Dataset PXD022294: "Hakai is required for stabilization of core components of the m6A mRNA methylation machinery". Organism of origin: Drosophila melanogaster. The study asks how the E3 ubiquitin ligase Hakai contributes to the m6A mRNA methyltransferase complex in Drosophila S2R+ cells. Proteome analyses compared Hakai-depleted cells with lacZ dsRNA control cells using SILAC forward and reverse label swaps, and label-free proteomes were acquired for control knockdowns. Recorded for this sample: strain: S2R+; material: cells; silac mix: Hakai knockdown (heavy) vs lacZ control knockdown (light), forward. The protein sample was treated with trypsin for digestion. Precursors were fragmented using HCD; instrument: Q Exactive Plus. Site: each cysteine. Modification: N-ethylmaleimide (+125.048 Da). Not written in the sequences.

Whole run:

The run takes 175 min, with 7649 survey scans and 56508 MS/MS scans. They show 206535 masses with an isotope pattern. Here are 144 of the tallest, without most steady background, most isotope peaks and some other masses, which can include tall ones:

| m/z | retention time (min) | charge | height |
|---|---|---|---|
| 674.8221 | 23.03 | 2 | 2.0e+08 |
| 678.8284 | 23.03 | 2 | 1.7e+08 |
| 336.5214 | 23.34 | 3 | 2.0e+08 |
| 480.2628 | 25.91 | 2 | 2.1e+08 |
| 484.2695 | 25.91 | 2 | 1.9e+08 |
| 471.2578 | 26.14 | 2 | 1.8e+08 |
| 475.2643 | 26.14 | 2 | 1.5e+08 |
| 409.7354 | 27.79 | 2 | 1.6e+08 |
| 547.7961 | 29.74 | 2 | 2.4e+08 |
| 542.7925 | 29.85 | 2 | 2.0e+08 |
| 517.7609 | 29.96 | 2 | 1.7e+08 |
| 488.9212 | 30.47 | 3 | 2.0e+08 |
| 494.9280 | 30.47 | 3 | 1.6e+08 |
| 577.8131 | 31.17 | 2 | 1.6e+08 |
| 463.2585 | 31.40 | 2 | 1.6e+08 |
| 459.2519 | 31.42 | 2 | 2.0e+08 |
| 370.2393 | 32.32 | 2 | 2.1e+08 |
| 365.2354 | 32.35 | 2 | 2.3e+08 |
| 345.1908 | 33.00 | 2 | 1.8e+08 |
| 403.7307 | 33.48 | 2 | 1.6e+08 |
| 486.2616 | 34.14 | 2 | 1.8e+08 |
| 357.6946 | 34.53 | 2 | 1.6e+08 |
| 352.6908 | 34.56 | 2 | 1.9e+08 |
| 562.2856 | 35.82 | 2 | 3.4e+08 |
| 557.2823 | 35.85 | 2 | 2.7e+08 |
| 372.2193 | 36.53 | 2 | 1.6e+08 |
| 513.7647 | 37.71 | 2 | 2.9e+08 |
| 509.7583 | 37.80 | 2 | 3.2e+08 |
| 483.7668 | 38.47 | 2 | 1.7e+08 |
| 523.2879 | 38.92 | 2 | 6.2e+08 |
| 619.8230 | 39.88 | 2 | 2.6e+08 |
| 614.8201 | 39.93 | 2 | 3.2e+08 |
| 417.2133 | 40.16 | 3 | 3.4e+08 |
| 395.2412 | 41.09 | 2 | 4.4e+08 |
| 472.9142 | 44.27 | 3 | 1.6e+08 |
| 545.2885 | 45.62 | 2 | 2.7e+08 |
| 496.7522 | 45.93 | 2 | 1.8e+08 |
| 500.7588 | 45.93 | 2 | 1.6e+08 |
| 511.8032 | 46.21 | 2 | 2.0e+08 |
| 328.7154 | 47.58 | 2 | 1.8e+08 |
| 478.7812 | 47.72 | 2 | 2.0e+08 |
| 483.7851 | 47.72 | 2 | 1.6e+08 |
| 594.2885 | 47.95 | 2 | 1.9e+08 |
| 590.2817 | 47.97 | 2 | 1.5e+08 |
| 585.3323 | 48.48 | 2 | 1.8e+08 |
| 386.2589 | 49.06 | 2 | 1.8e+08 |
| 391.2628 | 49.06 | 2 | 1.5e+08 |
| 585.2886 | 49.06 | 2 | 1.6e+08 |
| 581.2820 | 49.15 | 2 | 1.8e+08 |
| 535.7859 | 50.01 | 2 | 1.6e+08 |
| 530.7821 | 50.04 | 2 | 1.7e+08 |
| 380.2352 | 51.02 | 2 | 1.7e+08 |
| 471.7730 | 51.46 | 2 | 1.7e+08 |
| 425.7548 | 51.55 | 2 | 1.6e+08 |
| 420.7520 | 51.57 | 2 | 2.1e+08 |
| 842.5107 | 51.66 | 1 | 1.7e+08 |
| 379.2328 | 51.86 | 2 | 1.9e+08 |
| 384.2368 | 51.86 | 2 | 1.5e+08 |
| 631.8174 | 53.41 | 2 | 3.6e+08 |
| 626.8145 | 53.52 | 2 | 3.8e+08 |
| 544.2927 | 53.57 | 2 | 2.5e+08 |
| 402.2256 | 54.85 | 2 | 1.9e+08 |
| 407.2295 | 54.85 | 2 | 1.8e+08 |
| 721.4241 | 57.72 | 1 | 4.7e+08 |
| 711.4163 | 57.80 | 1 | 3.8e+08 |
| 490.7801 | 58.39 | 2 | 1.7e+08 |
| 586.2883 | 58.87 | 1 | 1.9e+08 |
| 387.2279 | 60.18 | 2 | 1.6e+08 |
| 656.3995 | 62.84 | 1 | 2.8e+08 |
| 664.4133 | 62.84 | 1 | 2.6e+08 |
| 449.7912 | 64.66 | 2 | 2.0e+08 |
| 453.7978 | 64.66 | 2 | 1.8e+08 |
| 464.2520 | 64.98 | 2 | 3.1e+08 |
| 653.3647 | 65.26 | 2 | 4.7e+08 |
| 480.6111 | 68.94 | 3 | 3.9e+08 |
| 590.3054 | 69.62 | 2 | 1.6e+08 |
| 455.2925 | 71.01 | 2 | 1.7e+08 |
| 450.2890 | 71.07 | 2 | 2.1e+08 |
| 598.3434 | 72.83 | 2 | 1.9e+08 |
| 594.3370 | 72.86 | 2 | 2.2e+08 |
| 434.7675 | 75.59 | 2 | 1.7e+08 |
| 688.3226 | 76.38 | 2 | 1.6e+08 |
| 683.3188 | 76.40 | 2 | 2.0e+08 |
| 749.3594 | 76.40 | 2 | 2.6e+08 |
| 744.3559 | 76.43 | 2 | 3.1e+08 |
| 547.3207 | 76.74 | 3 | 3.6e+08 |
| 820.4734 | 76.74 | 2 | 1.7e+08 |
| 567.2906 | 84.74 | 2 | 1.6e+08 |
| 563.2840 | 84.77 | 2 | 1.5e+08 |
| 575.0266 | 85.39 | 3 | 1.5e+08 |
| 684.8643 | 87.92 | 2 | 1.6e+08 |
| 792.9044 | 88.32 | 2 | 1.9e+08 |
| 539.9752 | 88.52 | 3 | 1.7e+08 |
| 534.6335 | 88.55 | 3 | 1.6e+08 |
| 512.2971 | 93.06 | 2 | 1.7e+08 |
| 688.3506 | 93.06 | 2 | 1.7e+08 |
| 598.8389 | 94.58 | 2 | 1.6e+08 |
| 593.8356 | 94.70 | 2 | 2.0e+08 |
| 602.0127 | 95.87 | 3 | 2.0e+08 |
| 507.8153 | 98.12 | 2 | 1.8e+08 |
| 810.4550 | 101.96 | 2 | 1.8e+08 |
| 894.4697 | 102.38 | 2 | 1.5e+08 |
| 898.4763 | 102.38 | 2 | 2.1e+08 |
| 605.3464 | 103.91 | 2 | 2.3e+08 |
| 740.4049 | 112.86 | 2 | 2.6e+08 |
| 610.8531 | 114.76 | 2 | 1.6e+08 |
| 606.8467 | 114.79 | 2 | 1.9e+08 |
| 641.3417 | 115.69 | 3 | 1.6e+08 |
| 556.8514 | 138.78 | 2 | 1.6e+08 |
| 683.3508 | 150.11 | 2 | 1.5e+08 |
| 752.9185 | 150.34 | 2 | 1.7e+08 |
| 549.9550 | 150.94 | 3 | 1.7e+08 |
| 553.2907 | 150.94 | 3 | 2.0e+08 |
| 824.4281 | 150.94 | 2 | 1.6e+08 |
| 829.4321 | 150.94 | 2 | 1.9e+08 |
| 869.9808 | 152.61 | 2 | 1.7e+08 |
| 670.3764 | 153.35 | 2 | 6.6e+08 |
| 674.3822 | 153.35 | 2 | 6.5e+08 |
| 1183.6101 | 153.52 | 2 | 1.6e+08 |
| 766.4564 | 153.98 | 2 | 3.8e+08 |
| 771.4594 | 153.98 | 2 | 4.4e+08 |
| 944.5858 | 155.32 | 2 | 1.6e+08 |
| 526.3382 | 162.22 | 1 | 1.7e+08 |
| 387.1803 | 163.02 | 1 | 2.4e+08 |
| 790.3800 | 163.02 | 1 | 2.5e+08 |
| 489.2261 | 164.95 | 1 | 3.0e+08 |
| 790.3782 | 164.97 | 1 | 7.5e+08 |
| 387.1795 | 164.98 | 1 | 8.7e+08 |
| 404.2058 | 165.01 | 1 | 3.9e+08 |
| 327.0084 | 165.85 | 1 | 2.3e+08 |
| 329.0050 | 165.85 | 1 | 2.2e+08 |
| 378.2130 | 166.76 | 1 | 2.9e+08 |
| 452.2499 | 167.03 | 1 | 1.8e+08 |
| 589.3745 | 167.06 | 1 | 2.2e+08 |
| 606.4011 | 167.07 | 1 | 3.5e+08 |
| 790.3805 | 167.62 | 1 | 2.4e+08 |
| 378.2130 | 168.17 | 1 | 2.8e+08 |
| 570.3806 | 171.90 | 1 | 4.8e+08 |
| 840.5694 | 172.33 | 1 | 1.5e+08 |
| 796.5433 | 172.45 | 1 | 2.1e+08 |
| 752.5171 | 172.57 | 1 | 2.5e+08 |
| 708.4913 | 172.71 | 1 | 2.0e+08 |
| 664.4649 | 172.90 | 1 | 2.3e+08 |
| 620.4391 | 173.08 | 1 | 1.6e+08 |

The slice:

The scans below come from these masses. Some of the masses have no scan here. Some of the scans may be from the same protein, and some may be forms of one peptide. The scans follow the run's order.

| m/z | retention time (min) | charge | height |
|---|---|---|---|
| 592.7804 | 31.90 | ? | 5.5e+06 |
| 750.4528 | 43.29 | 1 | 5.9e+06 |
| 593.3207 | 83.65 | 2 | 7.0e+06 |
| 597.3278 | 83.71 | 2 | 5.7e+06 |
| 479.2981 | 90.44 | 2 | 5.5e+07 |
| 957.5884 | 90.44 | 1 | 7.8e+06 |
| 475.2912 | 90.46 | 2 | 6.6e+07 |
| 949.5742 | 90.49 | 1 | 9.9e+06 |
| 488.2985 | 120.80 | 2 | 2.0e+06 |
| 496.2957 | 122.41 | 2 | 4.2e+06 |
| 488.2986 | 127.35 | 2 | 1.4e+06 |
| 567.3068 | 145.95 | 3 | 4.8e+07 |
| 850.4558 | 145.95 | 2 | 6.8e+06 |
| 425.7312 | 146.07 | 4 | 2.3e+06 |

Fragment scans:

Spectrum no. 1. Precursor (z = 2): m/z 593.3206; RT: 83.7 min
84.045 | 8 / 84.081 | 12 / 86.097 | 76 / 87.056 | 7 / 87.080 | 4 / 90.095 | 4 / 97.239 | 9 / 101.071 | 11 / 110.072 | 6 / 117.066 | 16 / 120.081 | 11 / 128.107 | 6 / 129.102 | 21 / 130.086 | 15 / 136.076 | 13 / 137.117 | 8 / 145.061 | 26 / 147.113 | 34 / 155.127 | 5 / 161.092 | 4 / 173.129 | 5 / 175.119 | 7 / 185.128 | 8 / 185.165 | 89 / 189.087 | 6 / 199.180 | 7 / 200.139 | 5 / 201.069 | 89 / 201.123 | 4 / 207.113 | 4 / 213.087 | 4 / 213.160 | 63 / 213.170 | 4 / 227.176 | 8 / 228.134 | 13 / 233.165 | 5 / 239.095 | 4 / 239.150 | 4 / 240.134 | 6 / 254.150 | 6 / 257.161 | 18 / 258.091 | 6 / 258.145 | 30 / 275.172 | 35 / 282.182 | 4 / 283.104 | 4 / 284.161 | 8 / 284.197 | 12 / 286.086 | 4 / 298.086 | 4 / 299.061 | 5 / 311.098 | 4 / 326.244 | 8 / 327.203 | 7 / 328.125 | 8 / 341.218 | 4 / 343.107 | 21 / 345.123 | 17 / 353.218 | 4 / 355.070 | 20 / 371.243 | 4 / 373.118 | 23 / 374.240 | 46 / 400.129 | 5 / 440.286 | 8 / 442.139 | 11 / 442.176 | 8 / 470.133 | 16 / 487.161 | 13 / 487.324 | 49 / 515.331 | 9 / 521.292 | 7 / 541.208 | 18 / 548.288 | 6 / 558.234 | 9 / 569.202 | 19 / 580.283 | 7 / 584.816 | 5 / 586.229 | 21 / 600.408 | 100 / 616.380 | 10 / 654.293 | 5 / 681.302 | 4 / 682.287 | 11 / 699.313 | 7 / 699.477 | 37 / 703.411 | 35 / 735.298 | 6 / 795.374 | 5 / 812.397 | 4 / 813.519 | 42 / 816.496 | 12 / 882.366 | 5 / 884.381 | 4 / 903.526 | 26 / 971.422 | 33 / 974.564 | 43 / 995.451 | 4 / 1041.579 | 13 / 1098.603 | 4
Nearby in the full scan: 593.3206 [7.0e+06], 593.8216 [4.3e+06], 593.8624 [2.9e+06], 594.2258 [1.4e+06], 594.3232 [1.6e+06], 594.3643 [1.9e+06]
Top hit: SGCNVLLVQK
Match confidence: 0.99
Next best: none
From: T-complex protein 1 subunit delta (CCT4, Q9VK69)
Ion assignments: 600.408 = y5, 86.097 = imm L/I, 487.324 = y4, 374.240 = y3, 813.519 = y7, 699.477 = y6, 275.172 = y2, 147.113 = y1, 258.145 = y2-17, 145.061 = b2, 373.118 = b3, 129.102 = y1-18, 586.229 = b5, 343.107 = int CN, 569.202 = b5-17, 257.161 = y2-18, 345.123 = a3, 470.133 = b4-17, 117.066 = a2, 130.086 = y1-17, 228.134 = int VQ, 1041.579 = y8, 487.161 = b4, 84.081 = imm K-17, 101.071 = imm Q, 682.287 = b6-17, 558.234 = a5, 227.176 = int LL, 440.286 = int NVLL, 442.176 = int CNV, 326.244 = int VLL, 84.045 = imm Q-17, 521.292 = y8^2, 199.180 = int LL-28, 327.203 = int NVL, 87.056 = imm N, 699.313 = b6, 258.091 = int GC-28, 200.139 = int VQ-28, 795.374 = b7-17, 400.129 = int GCN, 341.218 = int LVQ, 812.397 = b7, 681.302 = b6-18, 286.086 = int GC, 1098.603 = y9
Likely interfering peptide: VLASLSTGVIAR/2 at m/z 593.86, with 175.119 = y1, 213.160 = b2, 284.197 = b3, 515.331 = y5, 616.380 = y6, 703.411 = y7, 816.496 = y8, 903.526 = y9, 974.564 = y10

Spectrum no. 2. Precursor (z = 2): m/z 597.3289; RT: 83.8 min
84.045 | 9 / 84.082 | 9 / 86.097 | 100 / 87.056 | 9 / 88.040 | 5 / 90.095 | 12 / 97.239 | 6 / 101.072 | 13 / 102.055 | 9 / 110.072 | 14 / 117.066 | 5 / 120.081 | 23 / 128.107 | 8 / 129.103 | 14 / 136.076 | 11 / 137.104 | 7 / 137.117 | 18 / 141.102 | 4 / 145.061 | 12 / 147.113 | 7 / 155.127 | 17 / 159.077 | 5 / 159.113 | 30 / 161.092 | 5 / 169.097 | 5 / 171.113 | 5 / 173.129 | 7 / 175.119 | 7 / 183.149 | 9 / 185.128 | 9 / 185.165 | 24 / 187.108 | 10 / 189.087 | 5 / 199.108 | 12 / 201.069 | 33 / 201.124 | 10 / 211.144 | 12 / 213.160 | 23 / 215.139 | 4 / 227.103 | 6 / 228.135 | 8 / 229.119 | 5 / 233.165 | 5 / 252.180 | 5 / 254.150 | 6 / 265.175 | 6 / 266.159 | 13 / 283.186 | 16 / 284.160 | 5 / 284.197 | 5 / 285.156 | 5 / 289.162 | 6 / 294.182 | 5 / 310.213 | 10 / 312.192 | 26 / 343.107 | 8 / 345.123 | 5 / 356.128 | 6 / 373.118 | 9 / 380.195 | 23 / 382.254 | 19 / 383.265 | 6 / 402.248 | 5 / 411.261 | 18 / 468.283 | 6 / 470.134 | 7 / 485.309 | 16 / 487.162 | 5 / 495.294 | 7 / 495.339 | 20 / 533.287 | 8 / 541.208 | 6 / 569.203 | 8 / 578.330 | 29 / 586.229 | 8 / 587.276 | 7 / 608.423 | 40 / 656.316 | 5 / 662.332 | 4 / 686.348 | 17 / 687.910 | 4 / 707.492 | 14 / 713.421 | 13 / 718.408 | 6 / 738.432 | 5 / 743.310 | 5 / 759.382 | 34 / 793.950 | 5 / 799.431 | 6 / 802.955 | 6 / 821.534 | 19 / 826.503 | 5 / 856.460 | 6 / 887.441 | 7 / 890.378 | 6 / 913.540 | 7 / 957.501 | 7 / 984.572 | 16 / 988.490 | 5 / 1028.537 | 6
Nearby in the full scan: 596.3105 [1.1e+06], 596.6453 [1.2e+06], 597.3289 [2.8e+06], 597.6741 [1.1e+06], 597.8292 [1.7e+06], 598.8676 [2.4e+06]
Against scan 1, the neutral mass is about 8.02 Da heavier. The peaks in common include scan 1's b2, b3, b4 and b5. Shifted by that mass: that scan's y1 to 155.127, y2 to 283.186, y3 to 382.254, y4 to 495.339, y5 to 608.423.
Top hit: SGCNVLLVQK[Label:13C(6)15N(2)]
Match confidence: 0.99
Next best: none
From: T-complex protein 1 subunit delta (CCT4, Q9VK69)
Ion assignments: 86.097 = imm L/I, 608.423 = y5, 495.339 = y4, 382.254 = y3, 821.534 = y7, 137.117 = y1-18, 155.127 = y1, 283.186 = y2, 707.492 = y6, 101.072 = imm Q, 266.159 = y2-17, 145.061 = b2, 84.045 = imm Q-17, 373.118 = b3, 87.056 = imm N, 586.229 = b5, 569.203 = b5-17, 470.134 = b4-17, 265.175 = y2-18, 345.123 = a3, 487.162 = b4, 117.066 = a2

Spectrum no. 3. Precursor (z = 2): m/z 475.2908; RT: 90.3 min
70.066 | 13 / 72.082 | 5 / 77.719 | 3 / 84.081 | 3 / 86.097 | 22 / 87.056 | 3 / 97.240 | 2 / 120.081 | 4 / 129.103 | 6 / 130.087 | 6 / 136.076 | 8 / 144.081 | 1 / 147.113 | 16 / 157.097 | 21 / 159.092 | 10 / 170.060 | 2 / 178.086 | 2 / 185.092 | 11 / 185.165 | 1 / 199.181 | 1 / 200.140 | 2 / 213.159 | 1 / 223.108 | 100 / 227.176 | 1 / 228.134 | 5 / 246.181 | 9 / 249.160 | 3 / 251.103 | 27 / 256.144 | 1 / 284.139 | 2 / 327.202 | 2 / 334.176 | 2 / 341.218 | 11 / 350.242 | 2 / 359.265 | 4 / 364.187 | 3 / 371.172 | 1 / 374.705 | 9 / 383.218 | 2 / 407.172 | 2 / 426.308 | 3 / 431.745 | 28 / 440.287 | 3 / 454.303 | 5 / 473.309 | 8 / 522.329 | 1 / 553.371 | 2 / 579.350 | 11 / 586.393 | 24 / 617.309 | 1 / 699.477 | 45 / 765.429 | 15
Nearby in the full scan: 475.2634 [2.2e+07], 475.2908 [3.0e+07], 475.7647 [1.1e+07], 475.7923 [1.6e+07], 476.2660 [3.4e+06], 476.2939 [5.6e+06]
Top hit: SYILNIVK
Match confidence: 0.99
Next best: none
From: T-complex protein 1 subunit delta (CCT4, Q9VK69)
Ion assignments: 223.108 = a2, 699.477 = y6, 251.103 = b2, 586.393 = y5, 86.097 = imm L/I, 147.113 = y1, 341.218 = int ILN, 246.181 = y2, 473.309 = y4, 136.076 = imm Y, 130.087 = y1-17, 129.103 = y1-18, 228.134 = int LN, 72.082 = imm V, 454.303 = int ILNI, 359.265 = y3, 87.056 = imm N, 440.287 = int LNIV, 364.187 = b3, 84.081 = imm K-17, 327.202 = int NIV, 350.242 = y6^2, 200.140 = int LN-28, 199.181 = int IL-28, 227.176 = int IL, 185.165 = int IV-28, 213.159 = int IV
Likely interfering peptide: SPWGYLVK/2 at m/z 475.26, with 185.092 = b2, 371.172 = b3, 522.329 = y4, 579.350 = y5, 765.429 = y6

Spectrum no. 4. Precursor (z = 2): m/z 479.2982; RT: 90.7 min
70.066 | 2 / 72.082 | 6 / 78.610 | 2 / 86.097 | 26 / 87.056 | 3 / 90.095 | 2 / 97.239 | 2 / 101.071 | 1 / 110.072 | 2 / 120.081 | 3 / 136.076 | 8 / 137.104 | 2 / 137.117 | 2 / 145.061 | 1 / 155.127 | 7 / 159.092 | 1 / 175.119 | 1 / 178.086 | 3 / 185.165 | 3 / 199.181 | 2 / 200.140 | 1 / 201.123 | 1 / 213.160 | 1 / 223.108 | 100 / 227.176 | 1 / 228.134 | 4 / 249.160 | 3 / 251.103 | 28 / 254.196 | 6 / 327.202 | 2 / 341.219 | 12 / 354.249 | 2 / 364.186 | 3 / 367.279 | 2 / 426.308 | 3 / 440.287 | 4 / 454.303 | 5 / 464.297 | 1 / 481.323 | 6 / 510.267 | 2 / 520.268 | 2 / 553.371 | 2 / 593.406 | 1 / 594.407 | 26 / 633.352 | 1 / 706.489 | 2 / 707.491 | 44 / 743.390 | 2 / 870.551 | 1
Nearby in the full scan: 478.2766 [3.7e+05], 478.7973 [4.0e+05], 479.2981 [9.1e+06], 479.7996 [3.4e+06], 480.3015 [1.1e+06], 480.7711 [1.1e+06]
Relative to scan 3, the neutral mass is about 8.01 Da heavier. The peaks in common include that scan's b2 and b3. Shifted by that mass: that scan's y1 to 155.127, y2 to 254.196, y3 to 367.279, y4 to 481.323, y5 to 594.407.
Top hit: SYILNIVK[Label:13C(6)15N(2)]
Match confidence: 0.99
Next best: none
From: T-complex protein 1 subunit delta (CCT4, Q9VK69)
Ion assignments: 223.108 = a2, 707.491 = y6, 251.103 = b2, 594.407 = y5, 86.097 = imm L/I, 341.219 = int ILN, 136.076 = imm Y, 155.127 = y1, 481.323 = y4, 72.082 = imm V, 254.196 = y2, 454.303 = int ILNI, 228.134 = int LN, 440.287 = int LNIV, 185.165 = int IV-28, 364.186 = b3, 87.056 = imm N, 367.279 = y3, 199.181 = int IL-28, 354.249 = y6^2, 137.117 = y1-18, 327.202 = int NIV, 200.140 = int LN-28, 227.176 = int IL, 464.297 = y4-17, 870.551 = y7, 213.160 = int IV

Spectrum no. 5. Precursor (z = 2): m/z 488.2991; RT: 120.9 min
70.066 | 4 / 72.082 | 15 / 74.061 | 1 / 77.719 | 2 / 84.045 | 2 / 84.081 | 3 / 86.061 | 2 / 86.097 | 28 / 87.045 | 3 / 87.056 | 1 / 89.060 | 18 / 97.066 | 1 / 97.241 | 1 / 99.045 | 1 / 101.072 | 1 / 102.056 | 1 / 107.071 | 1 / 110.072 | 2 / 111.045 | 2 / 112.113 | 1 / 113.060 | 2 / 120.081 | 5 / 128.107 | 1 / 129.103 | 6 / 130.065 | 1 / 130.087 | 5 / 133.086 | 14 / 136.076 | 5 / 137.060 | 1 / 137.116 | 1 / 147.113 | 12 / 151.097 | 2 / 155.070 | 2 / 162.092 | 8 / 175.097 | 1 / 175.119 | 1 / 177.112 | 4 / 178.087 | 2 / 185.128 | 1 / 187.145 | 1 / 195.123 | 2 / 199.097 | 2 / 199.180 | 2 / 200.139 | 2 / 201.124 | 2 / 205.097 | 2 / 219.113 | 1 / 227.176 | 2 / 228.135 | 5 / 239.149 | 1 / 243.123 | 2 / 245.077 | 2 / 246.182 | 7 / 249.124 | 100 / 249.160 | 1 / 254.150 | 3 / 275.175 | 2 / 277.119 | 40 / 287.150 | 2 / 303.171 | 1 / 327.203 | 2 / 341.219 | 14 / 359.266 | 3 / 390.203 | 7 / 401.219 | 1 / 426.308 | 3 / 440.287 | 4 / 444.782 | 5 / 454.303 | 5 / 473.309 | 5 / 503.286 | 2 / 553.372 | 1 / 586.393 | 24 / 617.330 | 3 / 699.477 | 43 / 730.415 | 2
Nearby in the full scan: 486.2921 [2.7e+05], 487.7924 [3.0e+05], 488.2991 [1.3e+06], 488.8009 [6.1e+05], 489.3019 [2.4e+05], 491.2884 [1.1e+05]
Compared with scan 3, the neutral mass is about 26.02 Da heavier. Recurring here: scan 3's y1, y2, y3, y4, y5 and y6. Moved by the same mass: scan 3's b2 to 277.119, b3 to 390.203.
Top hit: [Delta:H(2)C(2)]-SYILNIVK
Match confidence: 0.55
Next best: none
From: T-complex protein 1 subunit delta (CCT4, Q9VK69), if the peptide is right
Ion assignments: 249.124 = a2, 699.477 = y6, 277.119 = b2, 86.097 = imm L/I, 586.393 = y5, 72.082 = imm V, 341.219 = int ILN, 147.113 = y1, 246.182 = y2, 390.203 = b3, 129.103 = y1-18, 473.309 = y4, 228.135 = int LN, 454.303 = int ILNI, 130.087 = y1-17, 136.076 = imm Y, 440.287 = int LNIV, 617.330 = b5, 84.081 = imm K-17, 359.266 = y3, 730.415 = b6, 86.061 = a1, 503.286 = b4, 200.139 = int LN-28, 327.203 = int NIV, 227.176 = int IL, 199.180 = int IL-28, 87.056 = imm N

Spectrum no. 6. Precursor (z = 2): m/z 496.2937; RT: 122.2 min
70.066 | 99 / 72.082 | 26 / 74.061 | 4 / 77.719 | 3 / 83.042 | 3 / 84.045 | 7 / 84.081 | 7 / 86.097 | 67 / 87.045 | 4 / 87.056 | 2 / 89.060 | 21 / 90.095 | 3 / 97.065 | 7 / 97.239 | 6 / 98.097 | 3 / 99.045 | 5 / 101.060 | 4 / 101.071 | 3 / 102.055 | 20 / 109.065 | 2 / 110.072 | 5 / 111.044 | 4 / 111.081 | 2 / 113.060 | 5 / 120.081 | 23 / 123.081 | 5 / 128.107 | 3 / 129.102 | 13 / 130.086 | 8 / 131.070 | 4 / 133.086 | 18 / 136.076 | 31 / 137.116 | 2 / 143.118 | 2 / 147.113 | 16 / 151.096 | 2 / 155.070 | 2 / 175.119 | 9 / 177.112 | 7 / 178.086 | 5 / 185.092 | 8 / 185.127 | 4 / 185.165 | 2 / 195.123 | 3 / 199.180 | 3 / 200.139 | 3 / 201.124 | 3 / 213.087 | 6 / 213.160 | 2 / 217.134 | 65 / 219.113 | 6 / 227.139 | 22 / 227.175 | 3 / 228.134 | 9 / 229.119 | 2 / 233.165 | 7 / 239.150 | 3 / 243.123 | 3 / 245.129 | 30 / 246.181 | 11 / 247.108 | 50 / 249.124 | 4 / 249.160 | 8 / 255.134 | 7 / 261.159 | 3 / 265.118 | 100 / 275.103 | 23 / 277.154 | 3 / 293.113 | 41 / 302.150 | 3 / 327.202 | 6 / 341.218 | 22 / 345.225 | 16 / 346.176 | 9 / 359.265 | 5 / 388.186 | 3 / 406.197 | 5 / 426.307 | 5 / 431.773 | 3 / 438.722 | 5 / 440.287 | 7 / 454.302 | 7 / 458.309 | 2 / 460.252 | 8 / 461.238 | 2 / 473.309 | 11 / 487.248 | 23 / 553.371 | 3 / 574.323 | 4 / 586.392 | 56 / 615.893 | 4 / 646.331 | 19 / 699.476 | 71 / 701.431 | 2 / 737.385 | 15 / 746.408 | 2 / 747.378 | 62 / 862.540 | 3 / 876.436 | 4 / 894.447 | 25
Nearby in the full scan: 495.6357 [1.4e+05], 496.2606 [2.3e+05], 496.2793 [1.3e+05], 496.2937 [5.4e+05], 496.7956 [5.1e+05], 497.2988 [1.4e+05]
Compared with scan 3, this peptide measures about 42.01 Da heavier. The peaks in common include scan 3's y1, y2, y3, y4, y5 and y6. Shifted by that mass: scan 3's b2 to 293.113, b3 to 406.197.
Top hit: [Acetyl]-SYILNIVK
Match confidence: 0.80
Next best: none
From: T-complex protein 1 subunit delta (CCT4, Q9VK69), if the peptide is right
Ion assignments: 265.118 = a2, 699.476 = y6, 86.097 = imm L/I, 586.392 = y5, 293.113 = b2, 136.076 = imm Y, 72.082 = imm V, 275.103 = b2-18, 341.218 = int ILN, 102.055 = a1, 147.113 = y1, 129.102 = y1-18, 246.181 = y2, 473.309 = y4, 130.086 = y1-17, 84.081 = imm K-17, 454.302 = int ILNI, 440.287 = int LNIV, 327.202 = int NIV, 406.197 = b3, 359.265 = y3, 862.540 = y7, 431.773 = y7^2, 388.186 = b3-18, 87.056 = imm N, 746.408 = b6

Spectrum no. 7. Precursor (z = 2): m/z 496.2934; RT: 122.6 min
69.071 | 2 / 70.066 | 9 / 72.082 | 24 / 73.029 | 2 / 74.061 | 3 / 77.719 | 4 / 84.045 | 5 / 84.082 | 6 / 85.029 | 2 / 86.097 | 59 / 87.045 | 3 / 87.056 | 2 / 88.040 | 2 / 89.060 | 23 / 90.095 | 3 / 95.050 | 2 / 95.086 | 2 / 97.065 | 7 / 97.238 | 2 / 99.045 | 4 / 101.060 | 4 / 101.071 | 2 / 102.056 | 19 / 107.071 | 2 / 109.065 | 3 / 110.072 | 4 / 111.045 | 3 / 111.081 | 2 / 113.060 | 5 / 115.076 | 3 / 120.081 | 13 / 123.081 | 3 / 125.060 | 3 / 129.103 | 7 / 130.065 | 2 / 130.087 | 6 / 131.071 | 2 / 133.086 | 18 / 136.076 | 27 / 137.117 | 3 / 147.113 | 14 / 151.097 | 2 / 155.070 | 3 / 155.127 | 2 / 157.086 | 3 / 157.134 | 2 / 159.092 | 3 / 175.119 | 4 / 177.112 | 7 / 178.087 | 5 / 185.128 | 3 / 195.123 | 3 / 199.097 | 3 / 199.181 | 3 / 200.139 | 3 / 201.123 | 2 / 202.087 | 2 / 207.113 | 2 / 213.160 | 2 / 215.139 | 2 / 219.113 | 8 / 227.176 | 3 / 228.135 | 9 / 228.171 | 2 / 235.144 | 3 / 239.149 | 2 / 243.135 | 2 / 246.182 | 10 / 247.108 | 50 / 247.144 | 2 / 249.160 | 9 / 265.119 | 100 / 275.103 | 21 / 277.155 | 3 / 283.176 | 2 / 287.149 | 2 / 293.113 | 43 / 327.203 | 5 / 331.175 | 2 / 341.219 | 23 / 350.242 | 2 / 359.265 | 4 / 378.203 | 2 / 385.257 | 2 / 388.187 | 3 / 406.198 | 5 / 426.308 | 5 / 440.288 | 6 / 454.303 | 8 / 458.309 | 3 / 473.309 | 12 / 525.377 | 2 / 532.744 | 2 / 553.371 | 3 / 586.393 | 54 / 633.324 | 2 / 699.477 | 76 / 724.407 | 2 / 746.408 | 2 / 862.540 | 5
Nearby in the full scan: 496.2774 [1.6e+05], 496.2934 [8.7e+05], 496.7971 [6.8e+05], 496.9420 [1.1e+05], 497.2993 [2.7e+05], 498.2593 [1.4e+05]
Relative to scan 3, this peptide measures about 42.01 Da heavier. Recurring here: that scan's y1, y2, y3, y4, y5, y6 and y6^2. Shifted by that mass: that scan's b2 to 293.113, b3 to 406.198.
Top hit: [Acetyl]-SYILNIVK
Match confidence: 0.80
Next best: none
From: T-complex protein 1 subunit delta (CCT4, Q9VK69), if the peptide is right
Ion assignments: 265.119 = a2, 699.477 = y6, 86.097 = imm L/I, 586.393 = y5, 293.113 = b2, 136.076 = imm Y, 72.082 = imm V, 341.219 = int ILN, 275.103 = b2-18, 102.056 = a1, 147.113 = y1, 473.309 = y4, 246.182 = y2, 228.135 = int LN, 249.160 = int YI-28, 454.303 = int ILNI, 129.103 = y1-18, 130.087 = y1-17, 440.288 = int LNIV, 84.082 = imm K-17, 406.198 = b3, 862.540 = y7, 327.203 = int NIV, 359.265 = y3, 388.187 = b3-18, 277.155 = int YI, 199.181 = int IL-28, 227.176 = int IL, 200.139 = int LN-28, 350.242 = y6^2, 213.160 = int IV, 746.408 = b6, 633.324 = b5, 378.203 = a3, 87.056 = imm N, 228.171 = y2-18

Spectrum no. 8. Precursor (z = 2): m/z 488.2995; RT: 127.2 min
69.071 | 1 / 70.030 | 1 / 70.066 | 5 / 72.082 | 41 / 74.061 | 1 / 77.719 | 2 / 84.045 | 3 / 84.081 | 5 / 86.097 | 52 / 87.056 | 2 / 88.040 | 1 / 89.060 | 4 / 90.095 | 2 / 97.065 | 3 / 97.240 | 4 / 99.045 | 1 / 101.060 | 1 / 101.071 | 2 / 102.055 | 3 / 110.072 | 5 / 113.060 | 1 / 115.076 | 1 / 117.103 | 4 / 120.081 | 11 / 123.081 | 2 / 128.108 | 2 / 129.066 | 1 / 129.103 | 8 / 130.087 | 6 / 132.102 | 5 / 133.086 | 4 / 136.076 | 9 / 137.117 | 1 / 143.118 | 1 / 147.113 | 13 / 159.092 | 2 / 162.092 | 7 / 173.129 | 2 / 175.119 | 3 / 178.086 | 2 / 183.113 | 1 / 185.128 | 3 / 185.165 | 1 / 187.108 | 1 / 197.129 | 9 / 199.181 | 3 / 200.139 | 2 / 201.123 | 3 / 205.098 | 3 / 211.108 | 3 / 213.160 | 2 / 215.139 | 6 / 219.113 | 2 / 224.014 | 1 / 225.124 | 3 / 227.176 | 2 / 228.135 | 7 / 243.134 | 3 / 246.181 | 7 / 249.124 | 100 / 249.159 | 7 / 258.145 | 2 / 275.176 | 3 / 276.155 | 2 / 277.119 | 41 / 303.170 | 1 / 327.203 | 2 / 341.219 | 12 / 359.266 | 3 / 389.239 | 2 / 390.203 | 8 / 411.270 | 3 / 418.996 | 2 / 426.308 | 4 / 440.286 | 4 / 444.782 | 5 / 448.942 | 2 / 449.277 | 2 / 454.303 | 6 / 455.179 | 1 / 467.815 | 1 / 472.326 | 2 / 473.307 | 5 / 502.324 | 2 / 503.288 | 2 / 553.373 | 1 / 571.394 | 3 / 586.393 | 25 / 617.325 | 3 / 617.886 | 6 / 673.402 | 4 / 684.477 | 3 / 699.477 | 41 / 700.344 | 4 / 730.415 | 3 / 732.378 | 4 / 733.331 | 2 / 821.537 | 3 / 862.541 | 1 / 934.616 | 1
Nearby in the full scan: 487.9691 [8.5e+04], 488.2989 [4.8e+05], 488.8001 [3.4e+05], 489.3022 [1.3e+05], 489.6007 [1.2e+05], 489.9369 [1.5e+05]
Against scan 3, this peptide measures about 26.02 Da heavier. Shared peaks include that scan's y1, y2, y3, y4, y5 and y6. Moved by the same mass: scan 3's b2 to 277.119, b3 to 390.203.
Top hit: [Delta:H(2)C(2)]-SYILNIVK
Match confidence: 0.70
Next best: none
From: T-complex protein 1 subunit delta (CCT4, Q9VK69), if the peptide is right
Ion assignments: 249.124 = a2, 86.097 = imm L/I, 699.477 = y6, 72.082 = imm V, 277.119 = b2, 586.393 = y5, 147.113 = y1, 341.219 = int ILN, 136.076 = imm Y, 129.103 = y1-18, 390.203 = b3, 228.135 = int LN, 246.181 = y2, 130.087 = y1-17, 454.303 = int ILNI, 473.307 = y4, 84.081 = imm K-17, 440.286 = int LNIV, 617.325 = b5, 199.181 = int IL-28, 359.266 = y3, 730.415 = b6, 87.056 = imm N, 227.176 = int IL, 200.139 = int LN-28, 213.160 = int IV, 327.203 = int NIV, 503.288 = b4, 862.541 = y7, 185.165 = int IV-28

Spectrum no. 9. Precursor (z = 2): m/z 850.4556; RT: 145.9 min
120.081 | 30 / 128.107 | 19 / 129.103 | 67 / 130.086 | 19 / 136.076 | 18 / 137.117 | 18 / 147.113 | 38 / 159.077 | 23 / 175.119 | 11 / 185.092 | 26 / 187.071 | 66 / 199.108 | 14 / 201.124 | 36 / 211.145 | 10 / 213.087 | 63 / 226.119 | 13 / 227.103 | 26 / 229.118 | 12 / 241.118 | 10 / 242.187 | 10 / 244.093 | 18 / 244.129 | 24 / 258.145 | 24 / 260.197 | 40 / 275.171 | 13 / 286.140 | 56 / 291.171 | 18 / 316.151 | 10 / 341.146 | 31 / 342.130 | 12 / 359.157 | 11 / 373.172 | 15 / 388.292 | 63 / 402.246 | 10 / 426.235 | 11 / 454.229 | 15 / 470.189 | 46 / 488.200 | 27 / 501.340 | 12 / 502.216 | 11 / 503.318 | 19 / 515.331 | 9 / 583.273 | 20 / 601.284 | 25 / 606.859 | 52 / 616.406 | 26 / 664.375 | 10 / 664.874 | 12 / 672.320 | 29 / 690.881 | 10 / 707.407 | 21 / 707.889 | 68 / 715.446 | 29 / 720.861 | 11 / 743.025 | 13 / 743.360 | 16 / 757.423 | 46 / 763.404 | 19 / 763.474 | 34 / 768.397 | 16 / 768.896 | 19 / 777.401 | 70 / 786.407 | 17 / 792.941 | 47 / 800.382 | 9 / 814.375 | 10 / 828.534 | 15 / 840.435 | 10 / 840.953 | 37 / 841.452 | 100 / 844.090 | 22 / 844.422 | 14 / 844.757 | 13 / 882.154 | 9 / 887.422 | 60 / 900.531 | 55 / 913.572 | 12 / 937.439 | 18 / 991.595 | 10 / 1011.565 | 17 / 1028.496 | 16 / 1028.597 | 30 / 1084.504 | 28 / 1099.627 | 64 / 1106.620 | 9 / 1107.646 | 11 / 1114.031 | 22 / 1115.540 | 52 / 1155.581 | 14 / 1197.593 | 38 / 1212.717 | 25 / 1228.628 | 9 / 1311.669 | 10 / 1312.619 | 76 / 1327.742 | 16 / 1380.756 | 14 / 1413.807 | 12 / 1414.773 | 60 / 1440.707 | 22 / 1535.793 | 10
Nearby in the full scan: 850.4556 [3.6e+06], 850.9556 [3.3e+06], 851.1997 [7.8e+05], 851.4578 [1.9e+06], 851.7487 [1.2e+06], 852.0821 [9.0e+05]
Top hit: DAVSDLAQHFLDKIK
Match confidence: 0.99
Next best: none
From: T-complex protein 1 subunit delta (CCT4, Q9VK69)
Ion assignments: 841.452 = parent-18^2, 1312.619 = b12, 777.401 = b14^2, 707.889 = y12^2, 129.103 = y1-18, 187.071 = b2, 1099.627 = y9, 388.292 = y3, 1414.773 = y12, 286.140 = b3, 900.531 = y7, 606.859 = y10^2, 792.941 = y14^2, 470.189 = b5-18, 757.423 = y13^2, 260.197 = y2, 1197.593 = b11, 147.113 = y1, 201.124 = int DL-28, 763.474 = y6, 120.081 = imm F, 1028.597 = y8, 672.320 = b7, 1084.504 = b10, 488.200 = b5, 616.406 = y5, 601.284 = b6, 1212.717 = y10, 244.129 = int DK, 258.145 = a3, 159.077 = a2, 1440.707 = b13, 583.273 = b6-18, 130.086 = y1-17, 503.318 = y4, 768.896 = b14-17^2, 937.439 = b9, 1011.565 = y8-17, 768.397 = b14-18^2, 1327.742 = y11, 373.172 = b4, 664.874 = y11^2 iso1, 229.118 = int DL, 720.861 = b13^2, 242.187 = y2-18, 1535.793 = b14-18, 664.375 = y11^2, 316.151 = int SDL, 800.382 = b8

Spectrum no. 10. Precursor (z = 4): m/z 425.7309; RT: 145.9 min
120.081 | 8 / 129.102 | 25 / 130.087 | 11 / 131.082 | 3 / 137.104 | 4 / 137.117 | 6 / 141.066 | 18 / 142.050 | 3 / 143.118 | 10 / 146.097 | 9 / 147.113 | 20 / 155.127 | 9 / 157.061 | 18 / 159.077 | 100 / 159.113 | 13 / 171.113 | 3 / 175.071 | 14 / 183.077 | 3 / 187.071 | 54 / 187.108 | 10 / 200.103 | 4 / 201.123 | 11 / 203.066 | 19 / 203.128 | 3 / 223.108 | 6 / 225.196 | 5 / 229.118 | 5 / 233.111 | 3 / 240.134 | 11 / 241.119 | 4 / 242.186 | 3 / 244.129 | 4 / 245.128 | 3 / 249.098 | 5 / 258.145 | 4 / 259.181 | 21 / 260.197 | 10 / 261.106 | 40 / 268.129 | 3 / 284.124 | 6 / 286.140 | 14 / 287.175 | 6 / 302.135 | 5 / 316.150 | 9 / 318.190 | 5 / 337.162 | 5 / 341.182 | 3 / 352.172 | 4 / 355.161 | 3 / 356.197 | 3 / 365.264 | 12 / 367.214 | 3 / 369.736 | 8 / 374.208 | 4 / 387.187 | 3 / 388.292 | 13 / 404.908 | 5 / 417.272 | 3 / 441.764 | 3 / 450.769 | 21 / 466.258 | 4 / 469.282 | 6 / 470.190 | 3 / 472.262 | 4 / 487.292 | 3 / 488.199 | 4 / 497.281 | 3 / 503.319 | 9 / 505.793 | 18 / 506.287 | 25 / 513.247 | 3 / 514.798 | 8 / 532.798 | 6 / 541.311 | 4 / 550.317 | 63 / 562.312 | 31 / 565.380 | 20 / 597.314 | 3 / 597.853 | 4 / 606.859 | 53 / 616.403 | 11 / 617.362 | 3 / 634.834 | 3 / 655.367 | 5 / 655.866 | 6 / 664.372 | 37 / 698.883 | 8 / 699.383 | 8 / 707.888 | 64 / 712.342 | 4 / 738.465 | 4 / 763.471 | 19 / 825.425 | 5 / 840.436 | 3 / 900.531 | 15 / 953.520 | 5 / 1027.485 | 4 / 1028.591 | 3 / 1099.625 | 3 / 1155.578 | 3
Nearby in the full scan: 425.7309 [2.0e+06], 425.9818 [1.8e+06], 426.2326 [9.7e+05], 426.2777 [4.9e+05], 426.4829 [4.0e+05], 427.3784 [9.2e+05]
Same neutral mass as scan 9, at another charge and at about the same time. The peaks in common include that scan's y5, y6, y7, y8, y9, y10^2, y11^2 and y12^2.
Top hit: DAVSDLAQHFLDKIK
Match confidence: 0.99
Next best: none
From: T-complex protein 1 subunit delta (CCT4, Q9VK69)
Ion assignments: 159.077 = a2, 707.888 = y12^2, 550.317 = y9^2, 187.071 = b2, 606.859 = y10^2, 664.372 = y11^2, 506.287 = y8-17^2, 129.102 = y1-18, 450.769 = y7^2, 147.113 = y1, 763.471 = y6, 203.066 = int SD, 505.793 = y8-18^2, 900.531 = y7, 286.140 = b3, 175.071 = int SD-28, 159.113 = int VS-28, 388.292 = y3, 130.087 = y1-17, 201.123 = int DL-28, 616.403 = y5, 187.108 = int VS, 143.118 = int AV-28, 260.197 = y2, 503.319 = y4, 316.150 = int SDL, 514.798 = y8^2, 699.383 = y12-18^2 iso1, 120.081 = imm F, 698.883 = y12-18^2, 655.866 = y11-18^2 iso1, 284.124 = int VSD-18, 337.162 = int AQH, 229.118 = int DL, 302.135 = int VSD, 655.367 = y11-18^2, 404.908 = y10^3, 488.199 = b5, 712.342 = b13-17^2, 200.103 = int AQ, 597.853 = y10-18^2, 541.311 = y9-18^2, 258.145 = a3, 472.262 = y12^3, 244.129 = int DK, 367.214 = y9^3, 387.187 = int SDLA, 1028.591 = y8, 513.247 = int HFLD, 1099.625 = y9, 171.113 = int AV, 242.186 = y2-18, 470.190 = b5-18, 441.764 = y7-18^2, 268.129 = b3-18, 355.161 = b4-18

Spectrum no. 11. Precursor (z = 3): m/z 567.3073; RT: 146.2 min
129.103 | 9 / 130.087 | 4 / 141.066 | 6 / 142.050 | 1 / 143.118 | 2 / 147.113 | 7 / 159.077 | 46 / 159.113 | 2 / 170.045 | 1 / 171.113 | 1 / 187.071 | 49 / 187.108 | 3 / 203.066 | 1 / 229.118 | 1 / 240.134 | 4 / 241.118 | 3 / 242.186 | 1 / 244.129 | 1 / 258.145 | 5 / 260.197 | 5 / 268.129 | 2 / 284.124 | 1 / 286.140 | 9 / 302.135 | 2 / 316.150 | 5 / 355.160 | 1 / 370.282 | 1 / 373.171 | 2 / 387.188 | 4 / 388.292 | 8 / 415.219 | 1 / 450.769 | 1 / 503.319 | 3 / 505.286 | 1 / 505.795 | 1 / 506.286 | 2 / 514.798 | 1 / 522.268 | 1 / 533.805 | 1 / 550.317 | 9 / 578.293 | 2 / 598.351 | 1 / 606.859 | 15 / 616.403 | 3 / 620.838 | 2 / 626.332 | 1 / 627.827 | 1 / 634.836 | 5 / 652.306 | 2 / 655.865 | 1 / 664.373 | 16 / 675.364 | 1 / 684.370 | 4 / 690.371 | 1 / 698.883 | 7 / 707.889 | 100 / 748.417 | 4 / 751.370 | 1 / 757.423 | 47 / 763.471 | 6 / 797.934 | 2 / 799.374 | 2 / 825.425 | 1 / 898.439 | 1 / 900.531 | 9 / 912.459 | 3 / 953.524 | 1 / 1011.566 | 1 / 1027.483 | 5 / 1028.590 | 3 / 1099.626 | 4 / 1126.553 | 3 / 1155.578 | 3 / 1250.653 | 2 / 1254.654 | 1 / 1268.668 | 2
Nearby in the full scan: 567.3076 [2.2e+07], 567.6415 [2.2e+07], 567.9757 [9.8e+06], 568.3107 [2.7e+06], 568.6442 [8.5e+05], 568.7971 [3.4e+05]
Same neutral mass as scan 9, at another charge and at about the same time. Shared peaks include that scan's y6, y7, y8, y9, y10^2, y11^2, y12^2 and y13^2.
Top hit: DAVSDLAQHFLDKIK
Match confidence: 0.99
Next best: none
From: T-complex protein 1 subunit delta (CCT4, Q9VK69)
Ion assignments: 707.889 = y12^2, 187.071 = b2, 757.423 = y13^2, 159.077 = a2, 664.373 = y11^2, 606.859 = y10^2, 129.103 = y1-18, 550.317 = y9^2, 900.531 = y7, 286.140 = b3, 388.292 = y3, 698.883 = y12-18^2, 147.113 = y1, 763.471 = y6, 260.197 = y2, 258.145 = a3, 316.150 = int SDL, 748.417 = y13-18^2, 1099.626 = y9, 387.188 = int SDLA, 130.087 = y1-17, 187.108 = int VS, 1028.590 = y8, 616.403 = y5, 503.319 = y4, 302.135 = int VSD, 506.286 = y8-17^2, 143.118 = int AV-28, 159.113 = int VS-28, 373.171 = b4, 268.129 = b3-18, 450.769 = y7^2, 242.186 = y2-18, 244.129 = int DK, 1011.566 = y8-17, 284.124 = int VSD-18, 655.865 = y11-17^2, 505.795 = y8-18^2, 171.113 = int AV, 514.798 = y8^2, 229.118 = int DL, 203.066 = int SD, 505.286 = y13^3, 355.160 = b4-18, 370.282 = y3-18, 598.351 = y10-17^2, 415.219 = int VSDL

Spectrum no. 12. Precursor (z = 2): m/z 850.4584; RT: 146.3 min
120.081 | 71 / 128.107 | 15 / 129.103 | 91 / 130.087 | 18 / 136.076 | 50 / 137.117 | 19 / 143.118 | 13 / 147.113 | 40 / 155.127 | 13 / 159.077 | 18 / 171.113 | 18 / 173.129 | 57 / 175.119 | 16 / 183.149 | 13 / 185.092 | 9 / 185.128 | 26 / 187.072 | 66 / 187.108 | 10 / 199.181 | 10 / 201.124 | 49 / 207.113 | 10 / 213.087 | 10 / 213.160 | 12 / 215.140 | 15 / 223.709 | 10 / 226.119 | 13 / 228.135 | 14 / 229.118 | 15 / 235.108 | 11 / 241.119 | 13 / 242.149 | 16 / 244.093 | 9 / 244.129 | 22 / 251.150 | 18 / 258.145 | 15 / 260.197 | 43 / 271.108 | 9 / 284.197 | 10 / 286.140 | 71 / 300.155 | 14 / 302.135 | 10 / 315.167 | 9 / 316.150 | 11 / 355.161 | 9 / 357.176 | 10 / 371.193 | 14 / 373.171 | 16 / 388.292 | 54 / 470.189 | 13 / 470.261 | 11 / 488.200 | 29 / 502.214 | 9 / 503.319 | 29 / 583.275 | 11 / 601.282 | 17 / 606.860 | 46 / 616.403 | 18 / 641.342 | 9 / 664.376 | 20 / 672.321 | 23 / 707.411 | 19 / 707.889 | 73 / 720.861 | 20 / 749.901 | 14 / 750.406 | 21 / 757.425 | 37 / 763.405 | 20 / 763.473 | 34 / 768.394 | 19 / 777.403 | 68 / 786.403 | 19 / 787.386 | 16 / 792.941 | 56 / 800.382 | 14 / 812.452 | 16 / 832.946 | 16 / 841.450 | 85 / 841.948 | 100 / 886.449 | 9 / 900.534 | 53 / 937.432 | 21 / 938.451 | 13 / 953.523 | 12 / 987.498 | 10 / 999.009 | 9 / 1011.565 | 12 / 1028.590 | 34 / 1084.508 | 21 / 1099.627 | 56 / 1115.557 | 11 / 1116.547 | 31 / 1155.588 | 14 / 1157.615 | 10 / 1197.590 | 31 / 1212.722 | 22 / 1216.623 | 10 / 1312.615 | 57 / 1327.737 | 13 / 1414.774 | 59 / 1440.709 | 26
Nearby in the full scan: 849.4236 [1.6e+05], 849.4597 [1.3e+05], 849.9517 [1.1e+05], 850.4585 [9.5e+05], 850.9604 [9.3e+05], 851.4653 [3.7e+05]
The same neutral mass as scan 11, at another charge and at about the same time. Shared peaks include scan 11's y6, y7, y8, y9, y10^2, y11^2, y12^2 and y13^2.
Top hit: DAVSDLAQHFLDKIK
Match confidence: 0.99
Next best: none
From: T-complex protein 1 subunit delta (CCT4, Q9VK69)
Ion assignments: 841.948 = parent-17^2, 129.103 = y1-18, 841.450 = parent-18^2, 707.889 = y12^2, 286.140 = b3, 120.081 = imm F, 777.403 = b14^2, 187.072 = b2, 1414.774 = y12, 1312.615 = b12, 792.941 = y14^2, 1099.627 = y9, 388.292 = y3, 900.534 = y7, 201.124 = int DL-28, 606.860 = y10^2, 260.197 = y2, 147.113 = y1, 757.425 = y13^2, 763.473 = y6, 1028.590 = y8, 1197.590 = b11, 488.200 = b5, 503.319 = y4, 1440.709 = b13, 185.128 = int LA, 672.321 = b7, 244.129 = int DK, 1212.722 = y10, 937.432 = b9, 1084.508 = b10, 720.861 = b13^2, 664.376 = y11^2, 768.394 = b14-18^2, 130.087 = y1-17, 159.077 = a2, 616.403 = y5, 171.113 = int AV, 601.282 = b6, 373.171 = b4, 258.145 = a3, 229.118 = int DL, 800.382 = b8, 300.155 = int DLA, 1327.737 = y11, 143.118 = int AV-28, 470.189 = b5-18, 1011.565 = y8-17, 316.150 = int SDL, 583.275 = b6-18, 187.108 = int VS, 302.135 = int VSD, 355.161 = b4-18

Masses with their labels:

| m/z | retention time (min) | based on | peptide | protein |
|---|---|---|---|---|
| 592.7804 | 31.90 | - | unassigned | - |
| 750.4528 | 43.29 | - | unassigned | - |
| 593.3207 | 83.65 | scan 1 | SGCNVLLVQK | CCT4 |
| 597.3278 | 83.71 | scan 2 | SGCNVLLVQK[Label:13C(6)15N(2)] | CCT4 |
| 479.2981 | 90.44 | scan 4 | SYILNIVK[Label:13C(6)15N(2)] | CCT4 |
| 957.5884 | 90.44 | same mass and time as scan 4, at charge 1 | SYILNIVK[Label:13C(6)15N(2)] | CCT4 |
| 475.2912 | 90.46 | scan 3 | SYILNIVK | CCT4 |
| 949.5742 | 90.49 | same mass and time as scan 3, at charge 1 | SYILNIVK | CCT4 |
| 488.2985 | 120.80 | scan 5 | [Delta:H(2)C(2)]-SYILNIVK (uncertain) | CCT4, if the peptide is right |
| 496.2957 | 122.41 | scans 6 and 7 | [Acetyl]-SYILNIVK (uncertain) | CCT4, if the peptide is right |
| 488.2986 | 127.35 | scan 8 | [Delta:H(2)C(2)]-SYILNIVK (uncertain) | CCT4, if the peptide is right |
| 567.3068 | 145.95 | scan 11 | DAVSDLAQHFLDKIK | CCT4 |
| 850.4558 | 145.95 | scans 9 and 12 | DAVSDLAQHFLDKIK | CCT4 |
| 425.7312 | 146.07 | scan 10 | DAVSDLAQHFLDKIK | CCT4 |

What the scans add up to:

- Scans 1, 2, 3, 4, 9, 10, 11 and 12: 3 peptides of T-complex protein 1 subunit delta (CCT4, Q9VK69). These scans cover residues 275-282, 287-296 and 301-315 of its 533 residues. Scans 5, 6, 7 and 8 may belong here too.